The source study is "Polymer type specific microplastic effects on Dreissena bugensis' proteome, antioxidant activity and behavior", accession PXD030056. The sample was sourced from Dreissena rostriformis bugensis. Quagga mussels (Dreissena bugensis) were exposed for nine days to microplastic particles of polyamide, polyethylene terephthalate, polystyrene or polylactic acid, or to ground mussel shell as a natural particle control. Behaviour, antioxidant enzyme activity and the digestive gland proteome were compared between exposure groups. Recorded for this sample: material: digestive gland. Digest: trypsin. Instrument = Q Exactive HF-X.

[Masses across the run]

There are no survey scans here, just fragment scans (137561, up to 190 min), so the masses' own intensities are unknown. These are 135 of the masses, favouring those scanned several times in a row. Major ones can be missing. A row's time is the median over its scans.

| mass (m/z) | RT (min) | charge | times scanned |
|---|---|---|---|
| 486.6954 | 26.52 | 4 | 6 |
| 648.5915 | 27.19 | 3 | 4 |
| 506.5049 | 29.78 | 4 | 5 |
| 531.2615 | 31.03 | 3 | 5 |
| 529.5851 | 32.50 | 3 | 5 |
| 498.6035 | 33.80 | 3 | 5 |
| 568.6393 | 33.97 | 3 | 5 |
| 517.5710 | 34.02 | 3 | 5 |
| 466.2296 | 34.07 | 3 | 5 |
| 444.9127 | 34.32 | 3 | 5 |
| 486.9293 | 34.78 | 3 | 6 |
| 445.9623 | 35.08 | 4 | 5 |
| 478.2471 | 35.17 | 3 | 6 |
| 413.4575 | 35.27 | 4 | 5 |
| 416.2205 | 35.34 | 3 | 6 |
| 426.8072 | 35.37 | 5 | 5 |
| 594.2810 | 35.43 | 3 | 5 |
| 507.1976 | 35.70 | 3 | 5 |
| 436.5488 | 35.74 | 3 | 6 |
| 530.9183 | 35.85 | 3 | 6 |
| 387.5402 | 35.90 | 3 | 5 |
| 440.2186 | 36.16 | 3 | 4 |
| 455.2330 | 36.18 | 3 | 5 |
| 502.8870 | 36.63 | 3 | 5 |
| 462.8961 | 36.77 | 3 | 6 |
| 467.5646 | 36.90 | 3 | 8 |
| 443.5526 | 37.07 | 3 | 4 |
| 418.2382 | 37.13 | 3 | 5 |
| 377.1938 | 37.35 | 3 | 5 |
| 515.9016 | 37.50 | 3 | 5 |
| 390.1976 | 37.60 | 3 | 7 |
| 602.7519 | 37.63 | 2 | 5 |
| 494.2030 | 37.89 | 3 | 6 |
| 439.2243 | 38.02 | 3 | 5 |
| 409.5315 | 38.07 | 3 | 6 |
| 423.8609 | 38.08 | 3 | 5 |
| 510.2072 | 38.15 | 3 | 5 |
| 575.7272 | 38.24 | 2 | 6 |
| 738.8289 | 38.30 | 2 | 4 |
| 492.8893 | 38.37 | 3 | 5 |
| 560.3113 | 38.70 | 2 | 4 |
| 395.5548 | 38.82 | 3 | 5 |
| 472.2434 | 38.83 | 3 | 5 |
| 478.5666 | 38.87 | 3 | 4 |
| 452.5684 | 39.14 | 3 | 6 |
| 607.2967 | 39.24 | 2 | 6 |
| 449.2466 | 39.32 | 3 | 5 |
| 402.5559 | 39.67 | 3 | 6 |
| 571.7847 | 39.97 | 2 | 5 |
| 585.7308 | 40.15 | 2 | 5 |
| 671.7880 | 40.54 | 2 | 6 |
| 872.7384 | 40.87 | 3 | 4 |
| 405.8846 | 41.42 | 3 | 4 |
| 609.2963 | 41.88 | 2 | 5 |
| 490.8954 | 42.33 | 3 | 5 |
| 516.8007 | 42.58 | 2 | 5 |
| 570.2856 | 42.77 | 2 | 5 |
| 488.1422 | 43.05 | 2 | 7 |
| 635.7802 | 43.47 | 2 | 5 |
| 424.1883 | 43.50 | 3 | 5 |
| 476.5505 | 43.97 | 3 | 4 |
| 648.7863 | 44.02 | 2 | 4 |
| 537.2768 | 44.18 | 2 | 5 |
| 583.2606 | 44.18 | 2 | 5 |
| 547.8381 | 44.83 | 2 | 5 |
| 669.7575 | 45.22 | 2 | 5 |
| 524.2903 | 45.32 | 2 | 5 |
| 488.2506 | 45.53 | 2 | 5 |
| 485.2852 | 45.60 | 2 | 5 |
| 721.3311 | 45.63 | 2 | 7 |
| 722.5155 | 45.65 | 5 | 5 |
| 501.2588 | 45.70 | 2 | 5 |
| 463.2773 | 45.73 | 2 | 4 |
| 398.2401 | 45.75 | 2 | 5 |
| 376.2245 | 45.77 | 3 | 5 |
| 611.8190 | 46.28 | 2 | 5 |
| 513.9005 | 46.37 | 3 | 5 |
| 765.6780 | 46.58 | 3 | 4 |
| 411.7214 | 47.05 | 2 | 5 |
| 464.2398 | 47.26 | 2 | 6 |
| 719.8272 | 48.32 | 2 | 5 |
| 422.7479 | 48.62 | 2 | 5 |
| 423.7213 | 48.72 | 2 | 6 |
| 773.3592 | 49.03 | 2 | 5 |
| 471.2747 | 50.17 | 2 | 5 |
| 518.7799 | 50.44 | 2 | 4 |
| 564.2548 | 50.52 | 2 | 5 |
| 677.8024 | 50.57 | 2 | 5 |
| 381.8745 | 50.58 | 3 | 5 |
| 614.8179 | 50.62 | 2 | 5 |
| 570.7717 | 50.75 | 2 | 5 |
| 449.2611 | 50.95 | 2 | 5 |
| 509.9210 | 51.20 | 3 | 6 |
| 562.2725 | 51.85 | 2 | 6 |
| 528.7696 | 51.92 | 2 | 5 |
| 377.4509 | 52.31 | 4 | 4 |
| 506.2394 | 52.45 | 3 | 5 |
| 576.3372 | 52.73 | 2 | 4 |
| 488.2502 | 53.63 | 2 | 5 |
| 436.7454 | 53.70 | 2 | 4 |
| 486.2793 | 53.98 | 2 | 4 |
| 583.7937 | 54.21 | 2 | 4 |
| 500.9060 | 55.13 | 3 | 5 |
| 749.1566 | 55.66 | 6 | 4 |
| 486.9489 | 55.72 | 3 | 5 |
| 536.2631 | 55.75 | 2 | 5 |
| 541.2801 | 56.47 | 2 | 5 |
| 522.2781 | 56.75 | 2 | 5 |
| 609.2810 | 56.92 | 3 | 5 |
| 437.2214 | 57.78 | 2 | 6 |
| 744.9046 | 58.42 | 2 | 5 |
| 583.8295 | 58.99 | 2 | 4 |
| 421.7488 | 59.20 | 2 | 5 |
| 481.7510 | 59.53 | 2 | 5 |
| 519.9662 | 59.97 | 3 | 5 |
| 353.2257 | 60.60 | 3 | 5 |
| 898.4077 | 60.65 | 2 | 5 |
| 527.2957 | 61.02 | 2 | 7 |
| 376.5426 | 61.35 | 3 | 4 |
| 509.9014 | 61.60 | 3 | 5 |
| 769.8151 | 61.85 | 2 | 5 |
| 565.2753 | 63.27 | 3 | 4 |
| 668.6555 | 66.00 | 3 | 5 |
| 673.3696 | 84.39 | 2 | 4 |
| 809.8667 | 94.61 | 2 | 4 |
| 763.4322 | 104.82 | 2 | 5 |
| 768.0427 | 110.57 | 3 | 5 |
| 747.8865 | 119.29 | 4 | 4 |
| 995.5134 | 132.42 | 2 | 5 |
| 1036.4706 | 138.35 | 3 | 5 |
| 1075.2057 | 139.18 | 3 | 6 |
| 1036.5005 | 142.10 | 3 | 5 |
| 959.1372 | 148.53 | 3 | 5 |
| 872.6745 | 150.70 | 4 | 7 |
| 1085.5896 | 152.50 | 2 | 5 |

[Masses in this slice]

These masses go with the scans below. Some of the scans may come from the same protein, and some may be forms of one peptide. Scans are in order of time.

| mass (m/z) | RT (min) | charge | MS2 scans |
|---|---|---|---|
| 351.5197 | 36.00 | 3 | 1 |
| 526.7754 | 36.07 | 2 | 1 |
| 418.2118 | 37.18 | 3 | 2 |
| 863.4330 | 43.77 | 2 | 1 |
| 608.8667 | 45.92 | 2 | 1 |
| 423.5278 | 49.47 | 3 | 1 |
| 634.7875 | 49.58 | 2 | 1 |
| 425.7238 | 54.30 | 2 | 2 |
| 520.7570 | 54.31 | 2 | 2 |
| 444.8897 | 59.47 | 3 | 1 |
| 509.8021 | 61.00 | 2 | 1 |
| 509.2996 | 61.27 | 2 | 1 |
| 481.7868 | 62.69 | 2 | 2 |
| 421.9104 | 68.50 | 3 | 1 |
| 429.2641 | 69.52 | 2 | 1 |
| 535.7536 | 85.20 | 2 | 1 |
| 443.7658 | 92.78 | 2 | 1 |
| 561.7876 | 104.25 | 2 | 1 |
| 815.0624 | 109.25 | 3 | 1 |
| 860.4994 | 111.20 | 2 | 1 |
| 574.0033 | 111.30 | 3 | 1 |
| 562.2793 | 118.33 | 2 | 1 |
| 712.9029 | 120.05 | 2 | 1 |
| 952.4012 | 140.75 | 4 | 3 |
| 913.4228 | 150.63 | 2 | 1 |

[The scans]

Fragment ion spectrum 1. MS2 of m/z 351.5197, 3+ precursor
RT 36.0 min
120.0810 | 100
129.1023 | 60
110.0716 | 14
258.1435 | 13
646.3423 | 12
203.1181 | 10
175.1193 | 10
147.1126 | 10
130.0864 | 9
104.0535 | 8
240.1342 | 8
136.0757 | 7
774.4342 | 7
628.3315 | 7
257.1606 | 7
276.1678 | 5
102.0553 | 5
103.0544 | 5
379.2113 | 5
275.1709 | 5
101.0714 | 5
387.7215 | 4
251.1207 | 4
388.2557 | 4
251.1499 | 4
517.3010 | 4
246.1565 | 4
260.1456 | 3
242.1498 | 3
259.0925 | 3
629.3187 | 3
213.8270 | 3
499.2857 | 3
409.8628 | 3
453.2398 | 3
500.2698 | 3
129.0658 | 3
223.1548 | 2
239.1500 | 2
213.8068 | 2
Call: FMKEEIQK
Probability correct: 99%
Source protein: Uncharacterized protein (DPMN_163179, A0A9D4ERL0, Dreissena polymorpha)
Identified fragments: 147.11: y1+, 275.17: y2+, 388.26: y3+, 517.30: y4+, 646.34: y5+, 774.43: y6+, 387.72: y6++, 453.24: y7++, 129.10: y1-H2O+, 130.09: y1-NH3+, 257.16: y2-H2O+, 258.14: y2-NH3+, 499.29: y4-H2O+, 500.27: y4-NH3+, 628.33: y5-H2O+, 629.32: y5-NH3+, 251.12: a2+, 242.15: int IQ, 259.09: int EE, 101.07: imm Q, 102.06: imm E, 104.05: imm M, 120.08: imm F

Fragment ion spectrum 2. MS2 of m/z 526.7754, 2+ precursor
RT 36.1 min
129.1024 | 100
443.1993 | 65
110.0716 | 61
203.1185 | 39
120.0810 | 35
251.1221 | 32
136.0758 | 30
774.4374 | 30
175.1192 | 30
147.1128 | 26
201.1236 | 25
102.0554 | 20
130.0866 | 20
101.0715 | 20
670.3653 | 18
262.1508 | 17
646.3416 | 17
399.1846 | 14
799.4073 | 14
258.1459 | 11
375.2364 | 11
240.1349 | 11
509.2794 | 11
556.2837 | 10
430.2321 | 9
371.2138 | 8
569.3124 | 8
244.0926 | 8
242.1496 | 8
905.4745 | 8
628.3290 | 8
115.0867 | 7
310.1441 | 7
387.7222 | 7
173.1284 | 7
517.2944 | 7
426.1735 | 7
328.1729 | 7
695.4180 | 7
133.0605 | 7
Same neutral mass as scan 1, at another charge and at about the same time. Recurring here: that scan's y1+, y4+, y5+, y6+ and y6++.
Call: FMKEEIQK
Probability correct: 99%
Source protein: Uncharacterized protein (DPMN_163179, A0A9D4ERL0, Dreissena polymorpha)
Identified fragments: 147.11: y1+, 517.29: y4+, 646.34: y5+, 774.44: y6+, 387.72: y6++, 905.47: y7+, 129.10: y1-H2O+, 130.09: y1-NH3+, 258.15: y2-NH3+, 628.33: y5-H2O+, 251.12: a2+, 101.07: imm Q, 102.06: imm E, 120.08: imm F

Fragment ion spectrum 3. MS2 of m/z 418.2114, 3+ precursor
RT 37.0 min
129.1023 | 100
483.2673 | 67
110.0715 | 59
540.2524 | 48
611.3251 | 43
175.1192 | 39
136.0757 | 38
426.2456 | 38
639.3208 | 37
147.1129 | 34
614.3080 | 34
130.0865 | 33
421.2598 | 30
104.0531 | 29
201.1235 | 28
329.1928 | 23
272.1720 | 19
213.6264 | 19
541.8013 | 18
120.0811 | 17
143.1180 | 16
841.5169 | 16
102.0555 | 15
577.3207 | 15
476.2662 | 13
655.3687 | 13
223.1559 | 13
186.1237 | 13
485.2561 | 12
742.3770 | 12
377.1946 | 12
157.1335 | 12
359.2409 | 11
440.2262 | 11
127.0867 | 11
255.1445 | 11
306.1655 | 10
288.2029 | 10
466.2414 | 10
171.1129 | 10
Call: GRDGPGVMGPGPR
Probability correct: 99%
Source protein: RRM domain-containing protein (DPMN_109978, A0A9D4KC28, Dreissena polymorpha)
Identified fragments: 175.12: y1+, 272.17: y2+, 329.19: y3+, 426.25: y4+, 213.63: y4++, 483.27: y5+, 614.31: y6+, 540.25: b6+, 639.32: b7+, 255.14: y2-NH3+, 466.24: y5-NH3+, 611.33: a7+, 104.05: imm M

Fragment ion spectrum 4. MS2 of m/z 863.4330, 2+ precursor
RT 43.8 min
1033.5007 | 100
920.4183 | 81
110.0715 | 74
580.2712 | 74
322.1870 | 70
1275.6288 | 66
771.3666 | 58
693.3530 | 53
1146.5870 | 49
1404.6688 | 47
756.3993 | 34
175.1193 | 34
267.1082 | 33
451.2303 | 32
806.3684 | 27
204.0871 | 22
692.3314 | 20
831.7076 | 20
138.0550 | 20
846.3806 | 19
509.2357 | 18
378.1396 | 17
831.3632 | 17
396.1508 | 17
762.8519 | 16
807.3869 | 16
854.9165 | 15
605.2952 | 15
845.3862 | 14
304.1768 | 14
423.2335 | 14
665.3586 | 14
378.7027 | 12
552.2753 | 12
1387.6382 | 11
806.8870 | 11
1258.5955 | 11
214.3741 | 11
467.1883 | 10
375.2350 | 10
Call: LAHEEIINNSGTTGNR
Probability correct: 99%
Source protein: Enoyl reductase (ER) domain-containing protein (DPMN_156204, A0A9D4FT52, Dreissena polymorpha)
Identified fragments: 175.12: y1+, 605.30: y6+, 692.33: y7+, 806.37: y8+, 920.42: y9+, 1033.50: y10+, 1146.59: y11+, 1275.63: y12+, 1404.67: y13+, 771.37: y14++, 806.89: y15++, 322.19: b3+, 451.23: b4+, 580.27: b5+, 693.35: b6+, 1258.60: y12-NH3+, 1387.64: y13-NH3+, 762.85: y14-NH3++, 304.18: b3-H2O+, 552.28: b10-H2O++, 423.23: a4+, 665.36: a6+, 854.92: precursor-NH3++, 267.11: int HE, 378.14: int HEE-H2O, 396.15: int HEE, 467.19: int AHEE, 509.24: int HEEI, 110.07: imm H, 807.39: y15++ M+1

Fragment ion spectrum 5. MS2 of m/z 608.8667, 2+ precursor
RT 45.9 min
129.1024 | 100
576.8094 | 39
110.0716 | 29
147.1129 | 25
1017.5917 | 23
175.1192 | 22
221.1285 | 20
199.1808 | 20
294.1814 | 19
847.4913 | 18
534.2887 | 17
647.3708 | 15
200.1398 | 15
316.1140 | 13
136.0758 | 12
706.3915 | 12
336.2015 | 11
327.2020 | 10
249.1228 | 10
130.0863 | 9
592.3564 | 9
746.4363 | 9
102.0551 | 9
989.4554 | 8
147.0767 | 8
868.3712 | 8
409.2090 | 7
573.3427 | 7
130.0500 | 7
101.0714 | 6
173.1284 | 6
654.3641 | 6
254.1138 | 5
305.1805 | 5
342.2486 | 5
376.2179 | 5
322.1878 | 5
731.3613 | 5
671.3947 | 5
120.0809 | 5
Call: AKGLTVLGTAGTK
Probability correct: 50%
Not ruled out: AKGLTVIGTAGTK, 50%
Source protein: Enoyl reductase (ER) domain-containing protein (DPMN_156204, A0A9D4FT52, Dreissena polymorpha)
Identified fragments (top candidate): 147.11: y1+, 305.18: y3+, 376.22: y4+, 534.29: y6+, 647.37: y7+, 746.44: y8+, 847.49: y9+, 1017.59: y11+, 573.34: y12++, 200.14: b2+, 129.10: y1-H2O+, 130.09: y1-NH3+

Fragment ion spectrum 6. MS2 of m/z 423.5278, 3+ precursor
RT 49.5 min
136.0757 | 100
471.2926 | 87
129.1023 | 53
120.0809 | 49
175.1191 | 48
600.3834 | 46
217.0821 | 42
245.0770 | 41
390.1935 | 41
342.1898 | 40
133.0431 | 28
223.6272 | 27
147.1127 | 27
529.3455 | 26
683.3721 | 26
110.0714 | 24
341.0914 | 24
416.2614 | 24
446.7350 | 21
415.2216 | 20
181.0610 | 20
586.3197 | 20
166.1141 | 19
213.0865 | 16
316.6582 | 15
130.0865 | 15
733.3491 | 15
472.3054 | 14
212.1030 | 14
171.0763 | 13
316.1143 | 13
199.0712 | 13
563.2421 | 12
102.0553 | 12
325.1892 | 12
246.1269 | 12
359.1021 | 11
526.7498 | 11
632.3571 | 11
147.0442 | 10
Call: ESC(cam)LFADDRR
Probability correct: 99%
Source protein: Uncharacterized protein (DPMN_163179, A0A9D4ERL0, Dreissena polymorpha)
Identified fragments: 175.12: y1+, 166.11: y2++, 223.63: y3++, 316.66: y5++, 390.19: y6++, 446.74: y7++, 526.75: y8++, 217.08: b2+, 199.07: b2-H2O+, 359.10: b3-H2O+, 102.06: a1+, 120.08: imm F, 133.04: imm C(cam)

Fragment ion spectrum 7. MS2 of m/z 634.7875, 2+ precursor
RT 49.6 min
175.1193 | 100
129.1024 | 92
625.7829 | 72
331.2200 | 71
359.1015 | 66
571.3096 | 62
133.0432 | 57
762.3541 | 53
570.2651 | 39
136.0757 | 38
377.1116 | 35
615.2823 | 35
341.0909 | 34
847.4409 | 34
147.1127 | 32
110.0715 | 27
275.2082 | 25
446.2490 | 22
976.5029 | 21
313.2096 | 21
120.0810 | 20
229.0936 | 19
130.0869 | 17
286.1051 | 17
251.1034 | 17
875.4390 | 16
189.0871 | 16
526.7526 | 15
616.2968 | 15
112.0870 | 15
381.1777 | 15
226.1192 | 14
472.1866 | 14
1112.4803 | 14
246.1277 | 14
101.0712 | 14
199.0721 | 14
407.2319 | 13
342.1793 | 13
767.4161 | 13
Call: ESC(cam)LFADDRR
Probability correct: 99%
Source protein: Uncharacterized protein (DPMN_163179, A0A9D4ERL0, Dreissena polymorpha)
Identified fragments: 175.12: y1+, 331.22: y2+, 446.25: y3+, 526.75: y8++, 570.27: y9++, 377.11: b3+, 313.21: y2-H2O+, 615.28: y5-NH3+, 762.35: y6-NH3+, 875.44: y7-NH3+, 199.07: b2-H2O+, 359.10: b3-H2O+, 472.19: b4-H2O+, 189.09: a2+, 625.78: precursor-H2O++, 112.09: imm R-NH3, 120.08: imm F, 133.04: imm C(cam)

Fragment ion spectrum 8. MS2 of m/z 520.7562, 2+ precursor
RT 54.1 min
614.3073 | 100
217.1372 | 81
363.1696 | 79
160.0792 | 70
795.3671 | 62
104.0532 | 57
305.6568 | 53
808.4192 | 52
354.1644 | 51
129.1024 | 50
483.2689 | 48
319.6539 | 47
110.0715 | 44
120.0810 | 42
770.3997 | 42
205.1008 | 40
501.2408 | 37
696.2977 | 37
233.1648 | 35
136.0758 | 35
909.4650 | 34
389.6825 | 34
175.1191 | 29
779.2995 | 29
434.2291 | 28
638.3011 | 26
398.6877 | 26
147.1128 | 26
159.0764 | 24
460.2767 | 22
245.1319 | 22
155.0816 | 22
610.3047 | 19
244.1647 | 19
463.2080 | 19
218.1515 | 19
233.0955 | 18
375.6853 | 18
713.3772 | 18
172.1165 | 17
Call: DGPGVMGPGPR isolated at M+1
Probability correct: 99%
Source protein: RRM domain-containing protein (DPMN_109978, A0A9D4KC28, Dreissena polymorpha)
Identified fragments: 175.12: y1+, 483.27: y5+, 614.31: y6+, 713.38: y7+, 770.40: y8+, 434.23: y9++, 104.05: imm M

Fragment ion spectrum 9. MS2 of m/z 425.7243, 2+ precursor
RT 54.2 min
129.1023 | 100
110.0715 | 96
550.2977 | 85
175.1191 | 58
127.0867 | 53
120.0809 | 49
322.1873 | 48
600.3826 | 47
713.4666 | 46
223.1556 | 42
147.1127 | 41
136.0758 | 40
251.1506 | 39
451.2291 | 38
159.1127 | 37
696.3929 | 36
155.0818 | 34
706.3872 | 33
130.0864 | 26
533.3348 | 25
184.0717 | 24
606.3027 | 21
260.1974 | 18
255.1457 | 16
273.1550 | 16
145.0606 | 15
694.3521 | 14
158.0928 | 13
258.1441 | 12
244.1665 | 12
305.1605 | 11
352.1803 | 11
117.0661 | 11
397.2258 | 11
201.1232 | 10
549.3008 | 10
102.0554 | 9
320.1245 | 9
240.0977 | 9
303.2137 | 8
Call: GSGVVEFR
Probability correct: 99%
Source protein: RRM domain-containing protein (DPMN_109978, A0A9D4KC28, Dreissena polymorpha)
Identified fragments: 175.12: y1+, 322.19: y2+, 451.23: y3+, 550.30: y4+, 706.39: y6+, 145.06: b2+, 158.09: y1-NH3+, 305.16: y2-NH3+, 184.07: b3-H2O+, 117.07: a2+, 102.06: imm E, 120.08: imm F

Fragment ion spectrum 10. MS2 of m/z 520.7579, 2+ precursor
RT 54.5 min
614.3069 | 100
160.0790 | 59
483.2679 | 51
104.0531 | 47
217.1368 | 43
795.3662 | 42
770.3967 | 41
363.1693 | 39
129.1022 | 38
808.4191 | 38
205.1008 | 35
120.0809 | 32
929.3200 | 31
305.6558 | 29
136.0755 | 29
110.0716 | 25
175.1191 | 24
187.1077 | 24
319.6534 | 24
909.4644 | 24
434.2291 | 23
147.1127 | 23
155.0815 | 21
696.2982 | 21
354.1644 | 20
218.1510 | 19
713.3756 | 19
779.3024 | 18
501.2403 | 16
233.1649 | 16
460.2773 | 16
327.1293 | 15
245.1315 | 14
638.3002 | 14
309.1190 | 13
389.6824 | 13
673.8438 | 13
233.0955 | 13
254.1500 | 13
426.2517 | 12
Call: DGPGVMGPGPR isolated at M+1
Probability correct: 99%
Source protein: RRM domain-containing protein (DPMN_109978, A0A9D4KC28, Dreissena polymorpha)
Identified fragments: 175.12: y1+, 483.27: y5+, 614.31: y6+, 713.38: y7+, 770.40: y8+, 434.23: y9++, 327.13: b4+, 309.12: b4-H2O+, 254.15: int PGV, 104.05: imm M

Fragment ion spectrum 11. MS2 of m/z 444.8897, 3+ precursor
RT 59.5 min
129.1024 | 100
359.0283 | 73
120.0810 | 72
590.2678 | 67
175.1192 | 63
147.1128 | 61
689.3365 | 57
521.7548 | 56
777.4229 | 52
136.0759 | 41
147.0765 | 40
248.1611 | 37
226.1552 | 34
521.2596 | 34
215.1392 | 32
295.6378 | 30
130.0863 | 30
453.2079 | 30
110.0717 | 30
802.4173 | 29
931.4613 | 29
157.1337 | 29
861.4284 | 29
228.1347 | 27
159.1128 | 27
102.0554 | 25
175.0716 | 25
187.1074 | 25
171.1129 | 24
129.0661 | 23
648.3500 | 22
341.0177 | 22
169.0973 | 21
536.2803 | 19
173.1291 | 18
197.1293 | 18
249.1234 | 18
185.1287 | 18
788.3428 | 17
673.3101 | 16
Call: SSVQEIVHYDR
Probability correct: 99%
Source protein: Uncharacterized protein (DPMN_012203, A0A9D4N5D7, Dreissena polymorpha)
Identified fragments: 175.12: y1+, 453.21: y3+, 590.27: y4+, 295.64: y4++, 689.34: y5+, 802.42: y6+, 931.46: y7+, 175.07: b2+, 521.26: y8-H2O++, 521.75: y8-NH3++, 147.08: a2+, 102.06: imm E, 110.07: imm H, 136.08: imm Y

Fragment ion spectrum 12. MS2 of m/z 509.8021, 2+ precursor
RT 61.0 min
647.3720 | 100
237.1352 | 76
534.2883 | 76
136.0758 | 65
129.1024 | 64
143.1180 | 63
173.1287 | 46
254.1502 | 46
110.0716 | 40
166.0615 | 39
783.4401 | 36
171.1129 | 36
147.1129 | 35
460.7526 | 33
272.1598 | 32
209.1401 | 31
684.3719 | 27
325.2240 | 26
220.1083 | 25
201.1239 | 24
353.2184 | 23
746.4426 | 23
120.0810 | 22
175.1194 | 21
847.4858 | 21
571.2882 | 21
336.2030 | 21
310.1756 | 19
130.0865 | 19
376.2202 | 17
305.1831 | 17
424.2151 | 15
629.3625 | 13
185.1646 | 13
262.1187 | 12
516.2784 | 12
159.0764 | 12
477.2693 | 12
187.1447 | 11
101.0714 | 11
Call: GLTVLGTAGTK isolated at M+1
Probability correct: 70%
Not ruled out: GLTVIGTAGTK isolated at M+1, 30%
Source protein: Enoyl reductase (ER) domain-containing protein (DPMN_156204, A0A9D4FT52, Dreissena polymorpha)
Identified fragments (top candidate): 147.11: y1+, 305.18: y3+, 376.22: y4+, 477.27: y5+, 534.29: y6+, 647.37: y7+, 746.44: y8+, 847.49: y9+, 171.11: b2+, 272.16: b3+, 129.10: y1-H2O+, 130.09: y1-NH3+, 516.28: y6-H2O+, 629.36: y7-H2O+, 254.15: b3-H2O+, 353.22: b4-H2O+, 143.12: a2+, 159.08: int GT, 173.13: int TV-CO, 201.12: int TV

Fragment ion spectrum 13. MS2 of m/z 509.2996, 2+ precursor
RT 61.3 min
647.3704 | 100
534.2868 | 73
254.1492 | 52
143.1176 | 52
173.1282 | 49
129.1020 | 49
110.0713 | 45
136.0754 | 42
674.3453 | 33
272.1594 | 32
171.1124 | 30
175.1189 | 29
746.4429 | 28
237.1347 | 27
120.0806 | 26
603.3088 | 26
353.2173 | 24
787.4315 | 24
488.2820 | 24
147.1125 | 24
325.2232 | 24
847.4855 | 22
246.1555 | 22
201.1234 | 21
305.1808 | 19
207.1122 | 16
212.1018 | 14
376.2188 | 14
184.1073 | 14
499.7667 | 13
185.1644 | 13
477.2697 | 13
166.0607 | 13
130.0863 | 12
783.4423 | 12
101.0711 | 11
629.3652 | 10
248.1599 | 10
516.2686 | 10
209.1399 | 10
Call: GLTVLGTAGTK
Probability correct: 50%
Not ruled out: GLTVIGTAGTK, 50%
Source protein: Enoyl reductase (ER) domain-containing protein (DPMN_156204, A0A9D4FT52, Dreissena polymorpha)
Identified fragments (top candidate): 147.11: y1+, 248.16: y2+, 305.18: y3+, 376.22: y4+, 477.27: y5+, 534.29: y6+, 647.37: y7+, 746.44: y8+, 847.49: y9+, 171.11: b2+, 272.16: b3+, 129.10: y1-H2O+, 130.09: y1-NH3+, 629.37: y7-H2O+, 254.15: b3-H2O+, 353.22: b4-H2O+, 143.12: a2+, 173.13: int TV-CO, 201.12: int TV

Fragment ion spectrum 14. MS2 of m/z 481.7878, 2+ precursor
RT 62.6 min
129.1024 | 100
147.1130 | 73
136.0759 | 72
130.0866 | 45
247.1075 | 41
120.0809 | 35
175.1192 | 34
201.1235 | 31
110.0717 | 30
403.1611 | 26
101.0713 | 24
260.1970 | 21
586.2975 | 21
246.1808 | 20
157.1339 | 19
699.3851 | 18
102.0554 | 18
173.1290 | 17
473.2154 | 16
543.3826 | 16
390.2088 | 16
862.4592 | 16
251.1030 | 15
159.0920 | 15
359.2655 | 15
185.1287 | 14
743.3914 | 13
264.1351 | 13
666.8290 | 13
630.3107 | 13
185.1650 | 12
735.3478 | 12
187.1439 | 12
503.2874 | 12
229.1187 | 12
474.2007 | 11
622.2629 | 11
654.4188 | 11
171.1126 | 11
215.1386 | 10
Call: QYQAILVK
Probability correct: 90%
Source protein: Uncharacterized protein (DPMN_164400, A0A9D4ESW1, Dreissena polymorpha)
Identified fragments: 147.11: y1+, 246.18: y2+, 359.27: y3+, 543.38: y5+, 129.10: y1-H2O+, 130.09: y1-NH3+, 654.42: y6-NH3+, 403.16: b3-NH3+, 473.22: b4-H2O+, 474.20: b4-NH3+, 586.30: b5-H2O+, 699.39: b6-H2O+, 101.07: a1+, 264.14: a2+, 157.13: int AI-CO, 185.13: int AI, 136.08: imm Y

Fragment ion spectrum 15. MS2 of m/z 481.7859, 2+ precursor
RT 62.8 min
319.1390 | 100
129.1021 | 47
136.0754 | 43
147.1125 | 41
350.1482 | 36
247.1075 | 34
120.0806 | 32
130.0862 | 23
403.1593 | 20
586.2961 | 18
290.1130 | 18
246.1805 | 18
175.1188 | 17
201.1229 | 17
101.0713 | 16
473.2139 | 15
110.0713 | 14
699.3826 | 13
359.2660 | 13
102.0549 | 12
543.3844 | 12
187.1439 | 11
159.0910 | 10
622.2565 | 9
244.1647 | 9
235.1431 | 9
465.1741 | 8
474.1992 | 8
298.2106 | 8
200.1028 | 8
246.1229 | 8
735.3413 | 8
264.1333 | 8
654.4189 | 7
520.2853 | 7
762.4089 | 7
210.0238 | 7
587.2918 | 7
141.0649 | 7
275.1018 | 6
The same precursor as scan 14 and at about the same time. The peaks in common include that scan's y1+, y2+, y3+ and y5+.
Call: QYQAILVK
Probability correct: 95%
Source protein: Uncharacterized protein (DPMN_164400, A0A9D4ESW1, Dreissena polymorpha)
Identified fragments: 147.11: y1+, 246.18: y2+, 359.27: y3+, 543.38: y5+, 129.10: y1-H2O+, 130.09: y1-NH3+, 654.42: y6-NH3+, 275.10: b2-NH3+, 403.16: b3-NH3+, 473.21: b4-H2O+, 474.20: b4-NH3+, 586.30: b5-H2O+, 587.29: b5-NH3+, 699.38: b6-H2O+, 101.07: a1+, 264.13: a2+, 298.21: int AIL, 136.08: imm Y

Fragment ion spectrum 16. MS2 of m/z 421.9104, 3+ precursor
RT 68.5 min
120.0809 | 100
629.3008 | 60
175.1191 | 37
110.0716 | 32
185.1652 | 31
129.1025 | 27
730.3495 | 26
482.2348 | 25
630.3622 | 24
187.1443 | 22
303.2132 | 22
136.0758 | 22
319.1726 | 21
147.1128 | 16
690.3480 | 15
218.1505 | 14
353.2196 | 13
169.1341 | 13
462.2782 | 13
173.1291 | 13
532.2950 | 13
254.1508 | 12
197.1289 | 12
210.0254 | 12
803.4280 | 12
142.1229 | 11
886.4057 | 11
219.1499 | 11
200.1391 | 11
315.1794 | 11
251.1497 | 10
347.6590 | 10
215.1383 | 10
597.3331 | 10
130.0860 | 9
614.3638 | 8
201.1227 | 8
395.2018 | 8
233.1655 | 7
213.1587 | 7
Call: LPLHLGNSISGR
Probability correct: 90%
Source protein: Uncharacterized protein (DPMN_127678, A0A9D4GY23, Dreissena polymorpha)
Identified fragments: 175.12: y1+, 319.17: y3+, 690.35: y7+, 803.43: y8+, 110.07: imm H

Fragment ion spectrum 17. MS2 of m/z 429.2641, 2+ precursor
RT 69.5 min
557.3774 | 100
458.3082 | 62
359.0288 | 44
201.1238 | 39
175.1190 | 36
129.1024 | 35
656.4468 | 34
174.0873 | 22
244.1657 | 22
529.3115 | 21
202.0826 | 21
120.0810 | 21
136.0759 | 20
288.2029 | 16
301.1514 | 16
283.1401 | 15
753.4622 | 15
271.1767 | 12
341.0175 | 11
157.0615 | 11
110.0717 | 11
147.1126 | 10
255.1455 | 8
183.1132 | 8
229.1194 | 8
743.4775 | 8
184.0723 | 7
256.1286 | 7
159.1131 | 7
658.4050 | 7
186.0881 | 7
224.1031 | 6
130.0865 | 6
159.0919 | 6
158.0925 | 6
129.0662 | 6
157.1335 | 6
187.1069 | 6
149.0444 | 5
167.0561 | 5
Call: NSVVGLIR
Probability correct: 99%
Source protein: Uncharacterized protein (DPMN_164400, A0A9D4ESW1, Dreissena polymorpha)
Identified fragments: 175.12: y1+, 288.20: y2+, 458.31: y4+, 557.38: y5+, 656.45: y6+, 743.48: y7+, 202.08: b2+, 301.15: b3+, 158.09: y1-NH3+, 271.18: y2-NH3+, 184.07: b2-H2O+, 283.14: b3-H2O+, 174.09: a2+, 159.11: int SV-CO, 187.11: int SV

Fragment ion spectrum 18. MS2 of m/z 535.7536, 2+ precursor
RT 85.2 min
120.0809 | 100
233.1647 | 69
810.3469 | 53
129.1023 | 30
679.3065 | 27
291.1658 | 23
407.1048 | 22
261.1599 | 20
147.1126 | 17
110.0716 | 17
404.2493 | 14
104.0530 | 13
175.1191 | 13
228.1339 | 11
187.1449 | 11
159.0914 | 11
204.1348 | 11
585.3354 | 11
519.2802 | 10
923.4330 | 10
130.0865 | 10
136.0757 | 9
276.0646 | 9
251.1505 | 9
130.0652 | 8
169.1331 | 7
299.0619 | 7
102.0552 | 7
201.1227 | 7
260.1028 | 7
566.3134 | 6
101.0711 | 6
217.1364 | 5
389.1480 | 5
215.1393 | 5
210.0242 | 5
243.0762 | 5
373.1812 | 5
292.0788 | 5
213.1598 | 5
Call: FLMC(cam)DLSGK
Probability correct: 99%
Source protein: Uncharacterized protein (DPMN_163179, A0A9D4ERL0, Dreissena polymorpha)
Identified fragments: 147.11: y1+, 204.13: y2+, 291.17: y3+, 404.25: y4+, 519.28: y5+, 679.31: y6+, 810.35: y7+, 923.43: y8+, 261.16: b2+, 129.10: y1-H2O+, 130.09: y1-NH3+, 233.16: a2+, 201.12: int LS, 276.06: int C(cam)D, 292.08: int MC(cam), 389.15: int C(cam)DL, 407.10: int MC(cam)D, 104.05: imm M, 120.08: imm F

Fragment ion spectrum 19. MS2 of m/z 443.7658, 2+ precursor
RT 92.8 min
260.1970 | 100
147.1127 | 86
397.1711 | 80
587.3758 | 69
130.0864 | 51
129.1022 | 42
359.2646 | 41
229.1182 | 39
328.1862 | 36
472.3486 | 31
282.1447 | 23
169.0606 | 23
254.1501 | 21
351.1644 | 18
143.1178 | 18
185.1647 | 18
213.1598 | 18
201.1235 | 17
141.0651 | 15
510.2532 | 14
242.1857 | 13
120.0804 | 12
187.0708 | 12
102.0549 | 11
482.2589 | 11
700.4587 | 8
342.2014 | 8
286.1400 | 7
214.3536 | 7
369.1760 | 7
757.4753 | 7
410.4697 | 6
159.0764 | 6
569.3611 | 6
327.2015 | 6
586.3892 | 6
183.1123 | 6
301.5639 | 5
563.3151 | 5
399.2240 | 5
Call: EGLDLVLK
Probability correct: 99%
Source protein: Enoyl reductase (ER) domain-containing protein (DPMN_156204, A0A9D4FT52, Dreissena polymorpha)
Identified fragments: 147.11: y1+, 260.20: y2+, 359.26: y3+, 472.35: y4+, 587.38: y5+, 700.46: y6+, 757.48: y7+, 187.07: b2+, 129.10: y1-H2O+, 130.09: y1-NH3+, 242.19: y2-H2O+, 569.36: y5-H2O+, 169.06: b2-H2O+, 282.14: b3-H2O+, 397.17: b4-H2O+, 510.25: b5-H2O+, 102.05: a1+, 159.08: a2+, 185.16: int LV-CO, 201.12: int LD-CO, 213.16: int LV, 229.12: int LD, 286.14: int GLD, 328.19: int DLV, 342.20: int LDL, 399.22: int GLDL

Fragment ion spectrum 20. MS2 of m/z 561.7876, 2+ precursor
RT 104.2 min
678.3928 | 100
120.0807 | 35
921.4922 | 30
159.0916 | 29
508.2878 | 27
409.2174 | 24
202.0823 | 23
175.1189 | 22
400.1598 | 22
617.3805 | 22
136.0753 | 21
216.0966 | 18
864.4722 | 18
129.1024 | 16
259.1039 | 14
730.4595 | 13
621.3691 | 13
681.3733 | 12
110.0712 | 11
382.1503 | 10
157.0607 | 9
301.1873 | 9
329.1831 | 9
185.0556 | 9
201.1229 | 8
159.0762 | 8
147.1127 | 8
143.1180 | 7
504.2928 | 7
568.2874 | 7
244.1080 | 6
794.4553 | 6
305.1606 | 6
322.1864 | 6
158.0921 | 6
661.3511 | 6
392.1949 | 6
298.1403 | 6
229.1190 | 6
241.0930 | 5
Call: SNGWGLVSFR
Probability correct: 99%
Source protein: RRM domain-containing protein (DPMN_109978, A0A9D4KC28, Dreissena polymorpha)
Identified fragments: 175.12: y1+, 322.19: y2+, 409.22: y3+, 508.29: y4+, 621.37: y5+, 678.39: y6+, 864.47: y7+, 921.49: y8+, 202.08: b2+, 259.10: b3+, 158.09: y1-NH3+, 305.16: y2-NH3+, 392.19: y3-NH3+, 185.06: b2-NH3+, 241.09: b3-H2O+, 244.11: int GW, 120.08: imm F, 159.09: imm W

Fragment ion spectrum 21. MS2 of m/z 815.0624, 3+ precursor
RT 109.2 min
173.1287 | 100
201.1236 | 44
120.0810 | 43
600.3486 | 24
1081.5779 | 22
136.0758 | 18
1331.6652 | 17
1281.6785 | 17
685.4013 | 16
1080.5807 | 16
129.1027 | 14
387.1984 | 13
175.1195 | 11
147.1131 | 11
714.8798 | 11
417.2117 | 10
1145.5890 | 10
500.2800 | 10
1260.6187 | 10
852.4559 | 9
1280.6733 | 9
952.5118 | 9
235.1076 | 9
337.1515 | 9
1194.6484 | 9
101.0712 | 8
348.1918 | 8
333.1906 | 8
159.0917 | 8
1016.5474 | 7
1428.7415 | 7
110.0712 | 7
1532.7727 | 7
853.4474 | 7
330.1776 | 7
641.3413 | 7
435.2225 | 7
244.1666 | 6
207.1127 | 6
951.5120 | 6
Call: TVSGGYAEYTVAEEAMVGKLPDR
Probability correct: 60%
Not ruled out: something else, 40%
Source protein: a variant or close relative of Enoyl reductase (ER) domain-containing protein (DPMN_156204, A0A9D4FT52, Dreissena polymorpha), if the peptide is right
Identified fragments: 175.12: y1+, 387.20: y3+, 500.28: y4+, 685.40: y6+, 201.12: b2+, 173.13: a2+, 435.22: int YTVA, 136.08: imm Y

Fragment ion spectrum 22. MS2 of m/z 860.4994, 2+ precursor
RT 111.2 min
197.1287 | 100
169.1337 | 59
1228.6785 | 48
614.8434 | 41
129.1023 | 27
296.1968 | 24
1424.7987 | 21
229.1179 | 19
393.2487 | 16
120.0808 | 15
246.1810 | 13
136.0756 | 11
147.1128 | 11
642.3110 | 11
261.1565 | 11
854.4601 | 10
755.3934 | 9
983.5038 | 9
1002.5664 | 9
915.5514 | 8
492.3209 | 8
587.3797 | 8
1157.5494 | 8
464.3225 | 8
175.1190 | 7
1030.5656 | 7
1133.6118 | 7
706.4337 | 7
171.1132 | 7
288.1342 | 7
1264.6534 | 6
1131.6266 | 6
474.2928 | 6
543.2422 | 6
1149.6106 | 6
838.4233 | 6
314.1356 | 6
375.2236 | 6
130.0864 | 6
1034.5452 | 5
Call: VPVPVPTDTQVLVEVK
Probability correct: 99%
Source protein: Enoyl reductase (ER) domain-containing protein (DPMN_156204, A0A9D4FT52, Dreissena polymorpha)
Identified fragments: 147.11: y1+, 246.18: y2+, 375.22: y3+, 474.29: y4+, 587.38: y5+, 915.55: y8+, 1131.63: y10+, 1228.68: y11+, 614.84: y11++, 1424.80: y13+, 197.13: b2+, 296.20: b3+, 393.25: b4+, 492.32: b5+, 1034.55: b10+, 1133.61: b11+, 129.10: y1-H2O+, 130.09: y1-NH3+, 169.13: a2+, 464.32: a5+, 229.12: int VE, 314.14: int PTD, 543.24: int PTDTQ, 642.31: int PTDTQV

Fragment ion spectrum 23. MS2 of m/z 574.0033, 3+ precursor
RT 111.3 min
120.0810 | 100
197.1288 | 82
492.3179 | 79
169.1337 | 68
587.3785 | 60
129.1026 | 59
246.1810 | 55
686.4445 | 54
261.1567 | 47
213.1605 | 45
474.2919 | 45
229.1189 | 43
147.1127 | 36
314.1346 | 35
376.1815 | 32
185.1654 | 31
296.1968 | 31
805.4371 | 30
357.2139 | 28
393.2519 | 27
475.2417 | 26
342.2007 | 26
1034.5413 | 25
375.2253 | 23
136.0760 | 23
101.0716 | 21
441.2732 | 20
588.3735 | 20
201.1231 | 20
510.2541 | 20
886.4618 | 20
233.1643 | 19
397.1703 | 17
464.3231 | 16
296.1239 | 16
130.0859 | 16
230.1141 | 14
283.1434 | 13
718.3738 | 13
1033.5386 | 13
The same neutral mass as scan 22, at another charge and at about the same time. Shared peaks include that scan's b3+, b4+, b5+, y1+, y2+, y3+, y4+ and y5+.
Call: VPVPVPTDTQVLVEVK
Probability correct: 99%
Source protein: Enoyl reductase (ER) domain-containing protein (DPMN_156204, A0A9D4FT52, Dreissena polymorpha)
Identified fragments: 147.11: y1+, 246.18: y2+, 375.23: y3+, 474.29: y4+, 587.38: y5+, 686.44: y6+, 197.13: b2+, 296.20: b3+, 393.25: b4+, 492.32: b5+, 129.10: y1-H2O+, 130.09: y1-NH3+, 357.21: y3-H2O+, 169.13: a2+, 464.32: a5+, 185.17: int VL-CO, 201.12: int VE-CO, 213.16: int VL, 229.12: int VE, 230.11: int TQ, 296.12: int PTD-H2O, 314.13: int PTD, 342.20: int LVE, 441.27: int VLVE, 510.25: int PVPTD, 101.07: imm Q

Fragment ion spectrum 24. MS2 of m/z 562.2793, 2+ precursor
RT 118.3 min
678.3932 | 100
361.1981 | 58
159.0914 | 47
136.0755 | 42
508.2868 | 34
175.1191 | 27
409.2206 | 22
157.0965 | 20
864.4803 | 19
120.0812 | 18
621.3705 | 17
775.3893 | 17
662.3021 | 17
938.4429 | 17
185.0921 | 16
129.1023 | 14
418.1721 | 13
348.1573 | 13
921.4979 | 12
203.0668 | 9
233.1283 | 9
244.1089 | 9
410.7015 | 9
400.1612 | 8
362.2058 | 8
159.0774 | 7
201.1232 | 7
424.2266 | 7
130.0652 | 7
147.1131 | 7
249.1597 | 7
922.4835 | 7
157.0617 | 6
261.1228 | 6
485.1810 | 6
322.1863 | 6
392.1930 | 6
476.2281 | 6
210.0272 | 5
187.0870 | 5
Relative to scan 20, the neutral mass is about 0.98 Da heavier. Shared peaks include scan 20's y1+, y2+, y3+, y4+, y5+, y6+, y7+ and y8+. Shifted by that mass: scan 20's b2+ to 203.07.
Call: SN(deam)GWGLVSFR
Probability correct: 98%
Source protein: RRM domain-containing protein (DPMN_109978, A0A9D4KC28, Dreissena polymorpha)
Identified fragments: 175.12: y1+, 322.19: y2+, 409.22: y3+, 508.29: y4+, 621.37: y5+, 678.39: y6+, 864.48: y7+, 921.50: y8+, 203.07: b2+, 392.19: y3-NH3+, 424.23: y7-NH3++, 485.18: b5-H2O+, 244.11: int GW, 120.08: imm F, 159.09: imm W

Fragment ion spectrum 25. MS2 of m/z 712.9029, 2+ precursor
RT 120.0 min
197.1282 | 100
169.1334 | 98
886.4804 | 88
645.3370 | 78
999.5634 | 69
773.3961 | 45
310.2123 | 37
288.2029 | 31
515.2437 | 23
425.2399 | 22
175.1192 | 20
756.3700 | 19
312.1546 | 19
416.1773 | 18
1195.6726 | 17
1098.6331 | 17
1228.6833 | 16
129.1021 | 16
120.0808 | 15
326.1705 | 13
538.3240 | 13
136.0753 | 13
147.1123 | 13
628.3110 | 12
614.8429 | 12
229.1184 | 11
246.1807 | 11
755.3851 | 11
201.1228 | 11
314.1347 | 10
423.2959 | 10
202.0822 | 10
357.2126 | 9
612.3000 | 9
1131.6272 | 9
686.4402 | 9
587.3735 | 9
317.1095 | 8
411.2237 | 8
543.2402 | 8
Compared with scan 22, the neutral mass is about 295.19 Da lighter. The peaks in common include scan 22's y1+, y2+, y5+, y10+, y11+ and y11++. Shifted by that mass: that scan's b5+ to 197.13 (b2+ here).
Call: PVPTDTQVLVEVK
Probability correct: 99%
Source protein: Enoyl reductase (ER) domain-containing protein (DPMN_156204, A0A9D4FT52, Dreissena polymorpha)
Identified fragments: 147.11: y1+, 246.18: y2+, 587.37: y5+, 686.44: y6+, 1131.63: y10+, 1228.68: y11+, 614.84: y11++, 197.13: b2+, 129.10: y1-H2O+, 357.21: y3-H2O+, 169.13: a2+, 314.13: int PTD, 543.24: int PTDTQ

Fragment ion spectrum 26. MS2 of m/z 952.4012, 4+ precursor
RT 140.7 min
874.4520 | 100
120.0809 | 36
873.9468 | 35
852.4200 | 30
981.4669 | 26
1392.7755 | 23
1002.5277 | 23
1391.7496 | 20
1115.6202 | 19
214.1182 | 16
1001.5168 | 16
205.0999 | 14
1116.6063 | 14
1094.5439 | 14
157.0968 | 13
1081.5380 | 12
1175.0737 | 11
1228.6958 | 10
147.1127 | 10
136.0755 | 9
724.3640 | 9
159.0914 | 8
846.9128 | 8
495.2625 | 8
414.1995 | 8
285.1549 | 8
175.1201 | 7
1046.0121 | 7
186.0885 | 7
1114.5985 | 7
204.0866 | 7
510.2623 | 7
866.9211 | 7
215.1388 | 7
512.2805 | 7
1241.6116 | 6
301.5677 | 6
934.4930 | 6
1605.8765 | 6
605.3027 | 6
Call: unknown

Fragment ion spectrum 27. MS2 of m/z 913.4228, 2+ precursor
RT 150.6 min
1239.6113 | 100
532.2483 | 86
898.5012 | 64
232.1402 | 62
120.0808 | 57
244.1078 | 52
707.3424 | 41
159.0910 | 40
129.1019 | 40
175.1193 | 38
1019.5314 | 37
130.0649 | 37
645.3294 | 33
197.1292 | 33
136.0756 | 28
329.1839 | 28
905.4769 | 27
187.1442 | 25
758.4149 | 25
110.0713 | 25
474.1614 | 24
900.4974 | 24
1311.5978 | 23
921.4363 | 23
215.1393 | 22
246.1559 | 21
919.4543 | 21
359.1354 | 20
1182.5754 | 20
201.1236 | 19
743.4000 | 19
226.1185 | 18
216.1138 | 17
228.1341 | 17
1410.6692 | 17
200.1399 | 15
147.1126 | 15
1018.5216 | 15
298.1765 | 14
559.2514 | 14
Call: GWDDIGYNFLIGQDGR
Probability correct: 90%
Source protein: Peptidoglycan-recognition protein (DPMN_176695, A0A9D4IJG6, Dreissena polymorpha)
Identified fragments: 175.12: y1+, 232.14: y2+, 532.25: y5+, 645.33: y6+, 758.41: y7+, 905.48: y8+, 1019.53: y9+, 1182.58: y10+, 1239.61: y11+, 244.11: b2+, 359.14: b3+, 474.16: b4+, 216.11: a2+, 120.08: imm F, 136.08: imm Y, 159.09: imm W

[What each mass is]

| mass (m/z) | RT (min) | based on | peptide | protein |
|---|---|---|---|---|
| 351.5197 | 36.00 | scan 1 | FMKEEIQK | Uncharacterized protein (A0A9D4ERL0) |
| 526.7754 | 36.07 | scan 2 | FMKEEIQK | Uncharacterized protein (A0A9D4ERL0) |
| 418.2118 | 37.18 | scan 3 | GRDGPGVMGPGPR | RRM domain-containing protein (A0A9D4KC28) |
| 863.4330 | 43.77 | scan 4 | LAHEEIINNSGTTGNR | Enoyl reductase (ER) domain-containing protein (A0A9D4FT52) |
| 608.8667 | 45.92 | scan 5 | AKGLTVLGTAGTK (I or L uncertain) | Enoyl reductase (ER) domain-containing protein (A0A9D4FT52) |
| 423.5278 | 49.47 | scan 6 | ESC(cam)LFADDRR | Uncharacterized protein (A0A9D4ERL0) |
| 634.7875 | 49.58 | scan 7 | ESC(cam)LFADDRR | Uncharacterized protein (A0A9D4ERL0) |
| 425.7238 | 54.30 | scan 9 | GSGVVEFR | RRM domain-containing protein (A0A9D4KC28) |
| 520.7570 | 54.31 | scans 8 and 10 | DGPGVMGPGPR isolated at M+1 | RRM domain-containing protein (A0A9D4KC28) |
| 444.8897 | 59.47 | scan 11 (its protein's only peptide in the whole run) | SSVQEIVHYDR | Uncharacterized protein (A0A9D4N5D7) (rests on one peptide) |
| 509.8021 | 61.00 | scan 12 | GLTVLGTAGTK isolated at M+1 (I or L uncertain) | Enoyl reductase (ER) domain-containing protein (A0A9D4FT52) |
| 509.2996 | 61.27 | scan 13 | GLTVLGTAGTK (I or L uncertain) | Enoyl reductase (ER) domain-containing protein (A0A9D4FT52) |
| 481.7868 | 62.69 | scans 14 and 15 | QYQAILVK | Uncharacterized protein (A0A9D4ESW1) |
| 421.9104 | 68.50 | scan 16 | LPLHLGNSISGR | Uncharacterized protein (A0A9D4GY23) |
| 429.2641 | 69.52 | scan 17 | NSVVGLIR | Uncharacterized protein (A0A9D4ESW1) |
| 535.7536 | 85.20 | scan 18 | FLMC(cam)DLSGK | Uncharacterized protein (A0A9D4ERL0) |
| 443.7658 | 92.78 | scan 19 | EGLDLVLK | Enoyl reductase (ER) domain-containing protein (A0A9D4FT52) |
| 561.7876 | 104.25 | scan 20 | SNGWGLVSFR | RRM domain-containing protein (A0A9D4KC28) |
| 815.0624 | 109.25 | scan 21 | TVSGGYAEYTVAEEAMVGKLPDR (uncertain) | a variant or close relative of Enoyl reductase (ER) domain-containing protein (A0A9D4FT52), if the peptide is right |
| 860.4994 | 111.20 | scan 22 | VPVPVPTDTQVLVEVK | Enoyl reductase (ER) domain-containing protein (A0A9D4FT52) |
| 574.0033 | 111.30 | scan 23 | VPVPVPTDTQVLVEVK | Enoyl reductase (ER) domain-containing protein (A0A9D4FT52) |
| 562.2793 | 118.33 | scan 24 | SN(deam)GWGLVSFR | RRM domain-containing protein (A0A9D4KC28) |
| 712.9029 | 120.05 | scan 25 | PVPTDTQVLVEVK | Enoyl reductase (ER) domain-containing protein (A0A9D4FT52) |
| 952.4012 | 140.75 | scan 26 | unknown | - |
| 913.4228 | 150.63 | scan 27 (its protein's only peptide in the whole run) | GWDDIGYNFLIGQDGR | Peptidoglycan-recognition protein (A0A9D4IJG6) (rests on one peptide) |

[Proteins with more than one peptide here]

- Scans 1, 2, 6, 7 and 18: 3 peptides of Uncharacterized protein (DPMN_163179, A0A9D4ERL0, Dreissena polymorpha). These scans cover residues 47-56, 358-365 and 526-534 of its 724 residues.
- Scans 3, 8, 9, 10, 20 and 24: 4 peptides of RRM domain-containing protein (DPMN_109978, A0A9D4KC28, Dreissena polymorpha). These scans cover residues 18-25, 69-81 and 439-448 of its 476 residues.
- Scans 4, 5, 12, 13, 19, 22, 23 and 25: 6 peptides of Enoyl reductase (ER) domain-containing protein (DPMN_156204, A0A9D4FT52, Dreissena polymorpha). These scans cover residues 27-42, 171-191 and 310-325 of its 329 residues. Scan 21 may belong here too.
- Scans 14, 15 and 17: 2 peptides of Uncharacterized protein (DPMN_164400, A0A9D4ESW1, Dreissena polymorpha). These scans cover residues 29-36 and 348-355 of its 612 residues.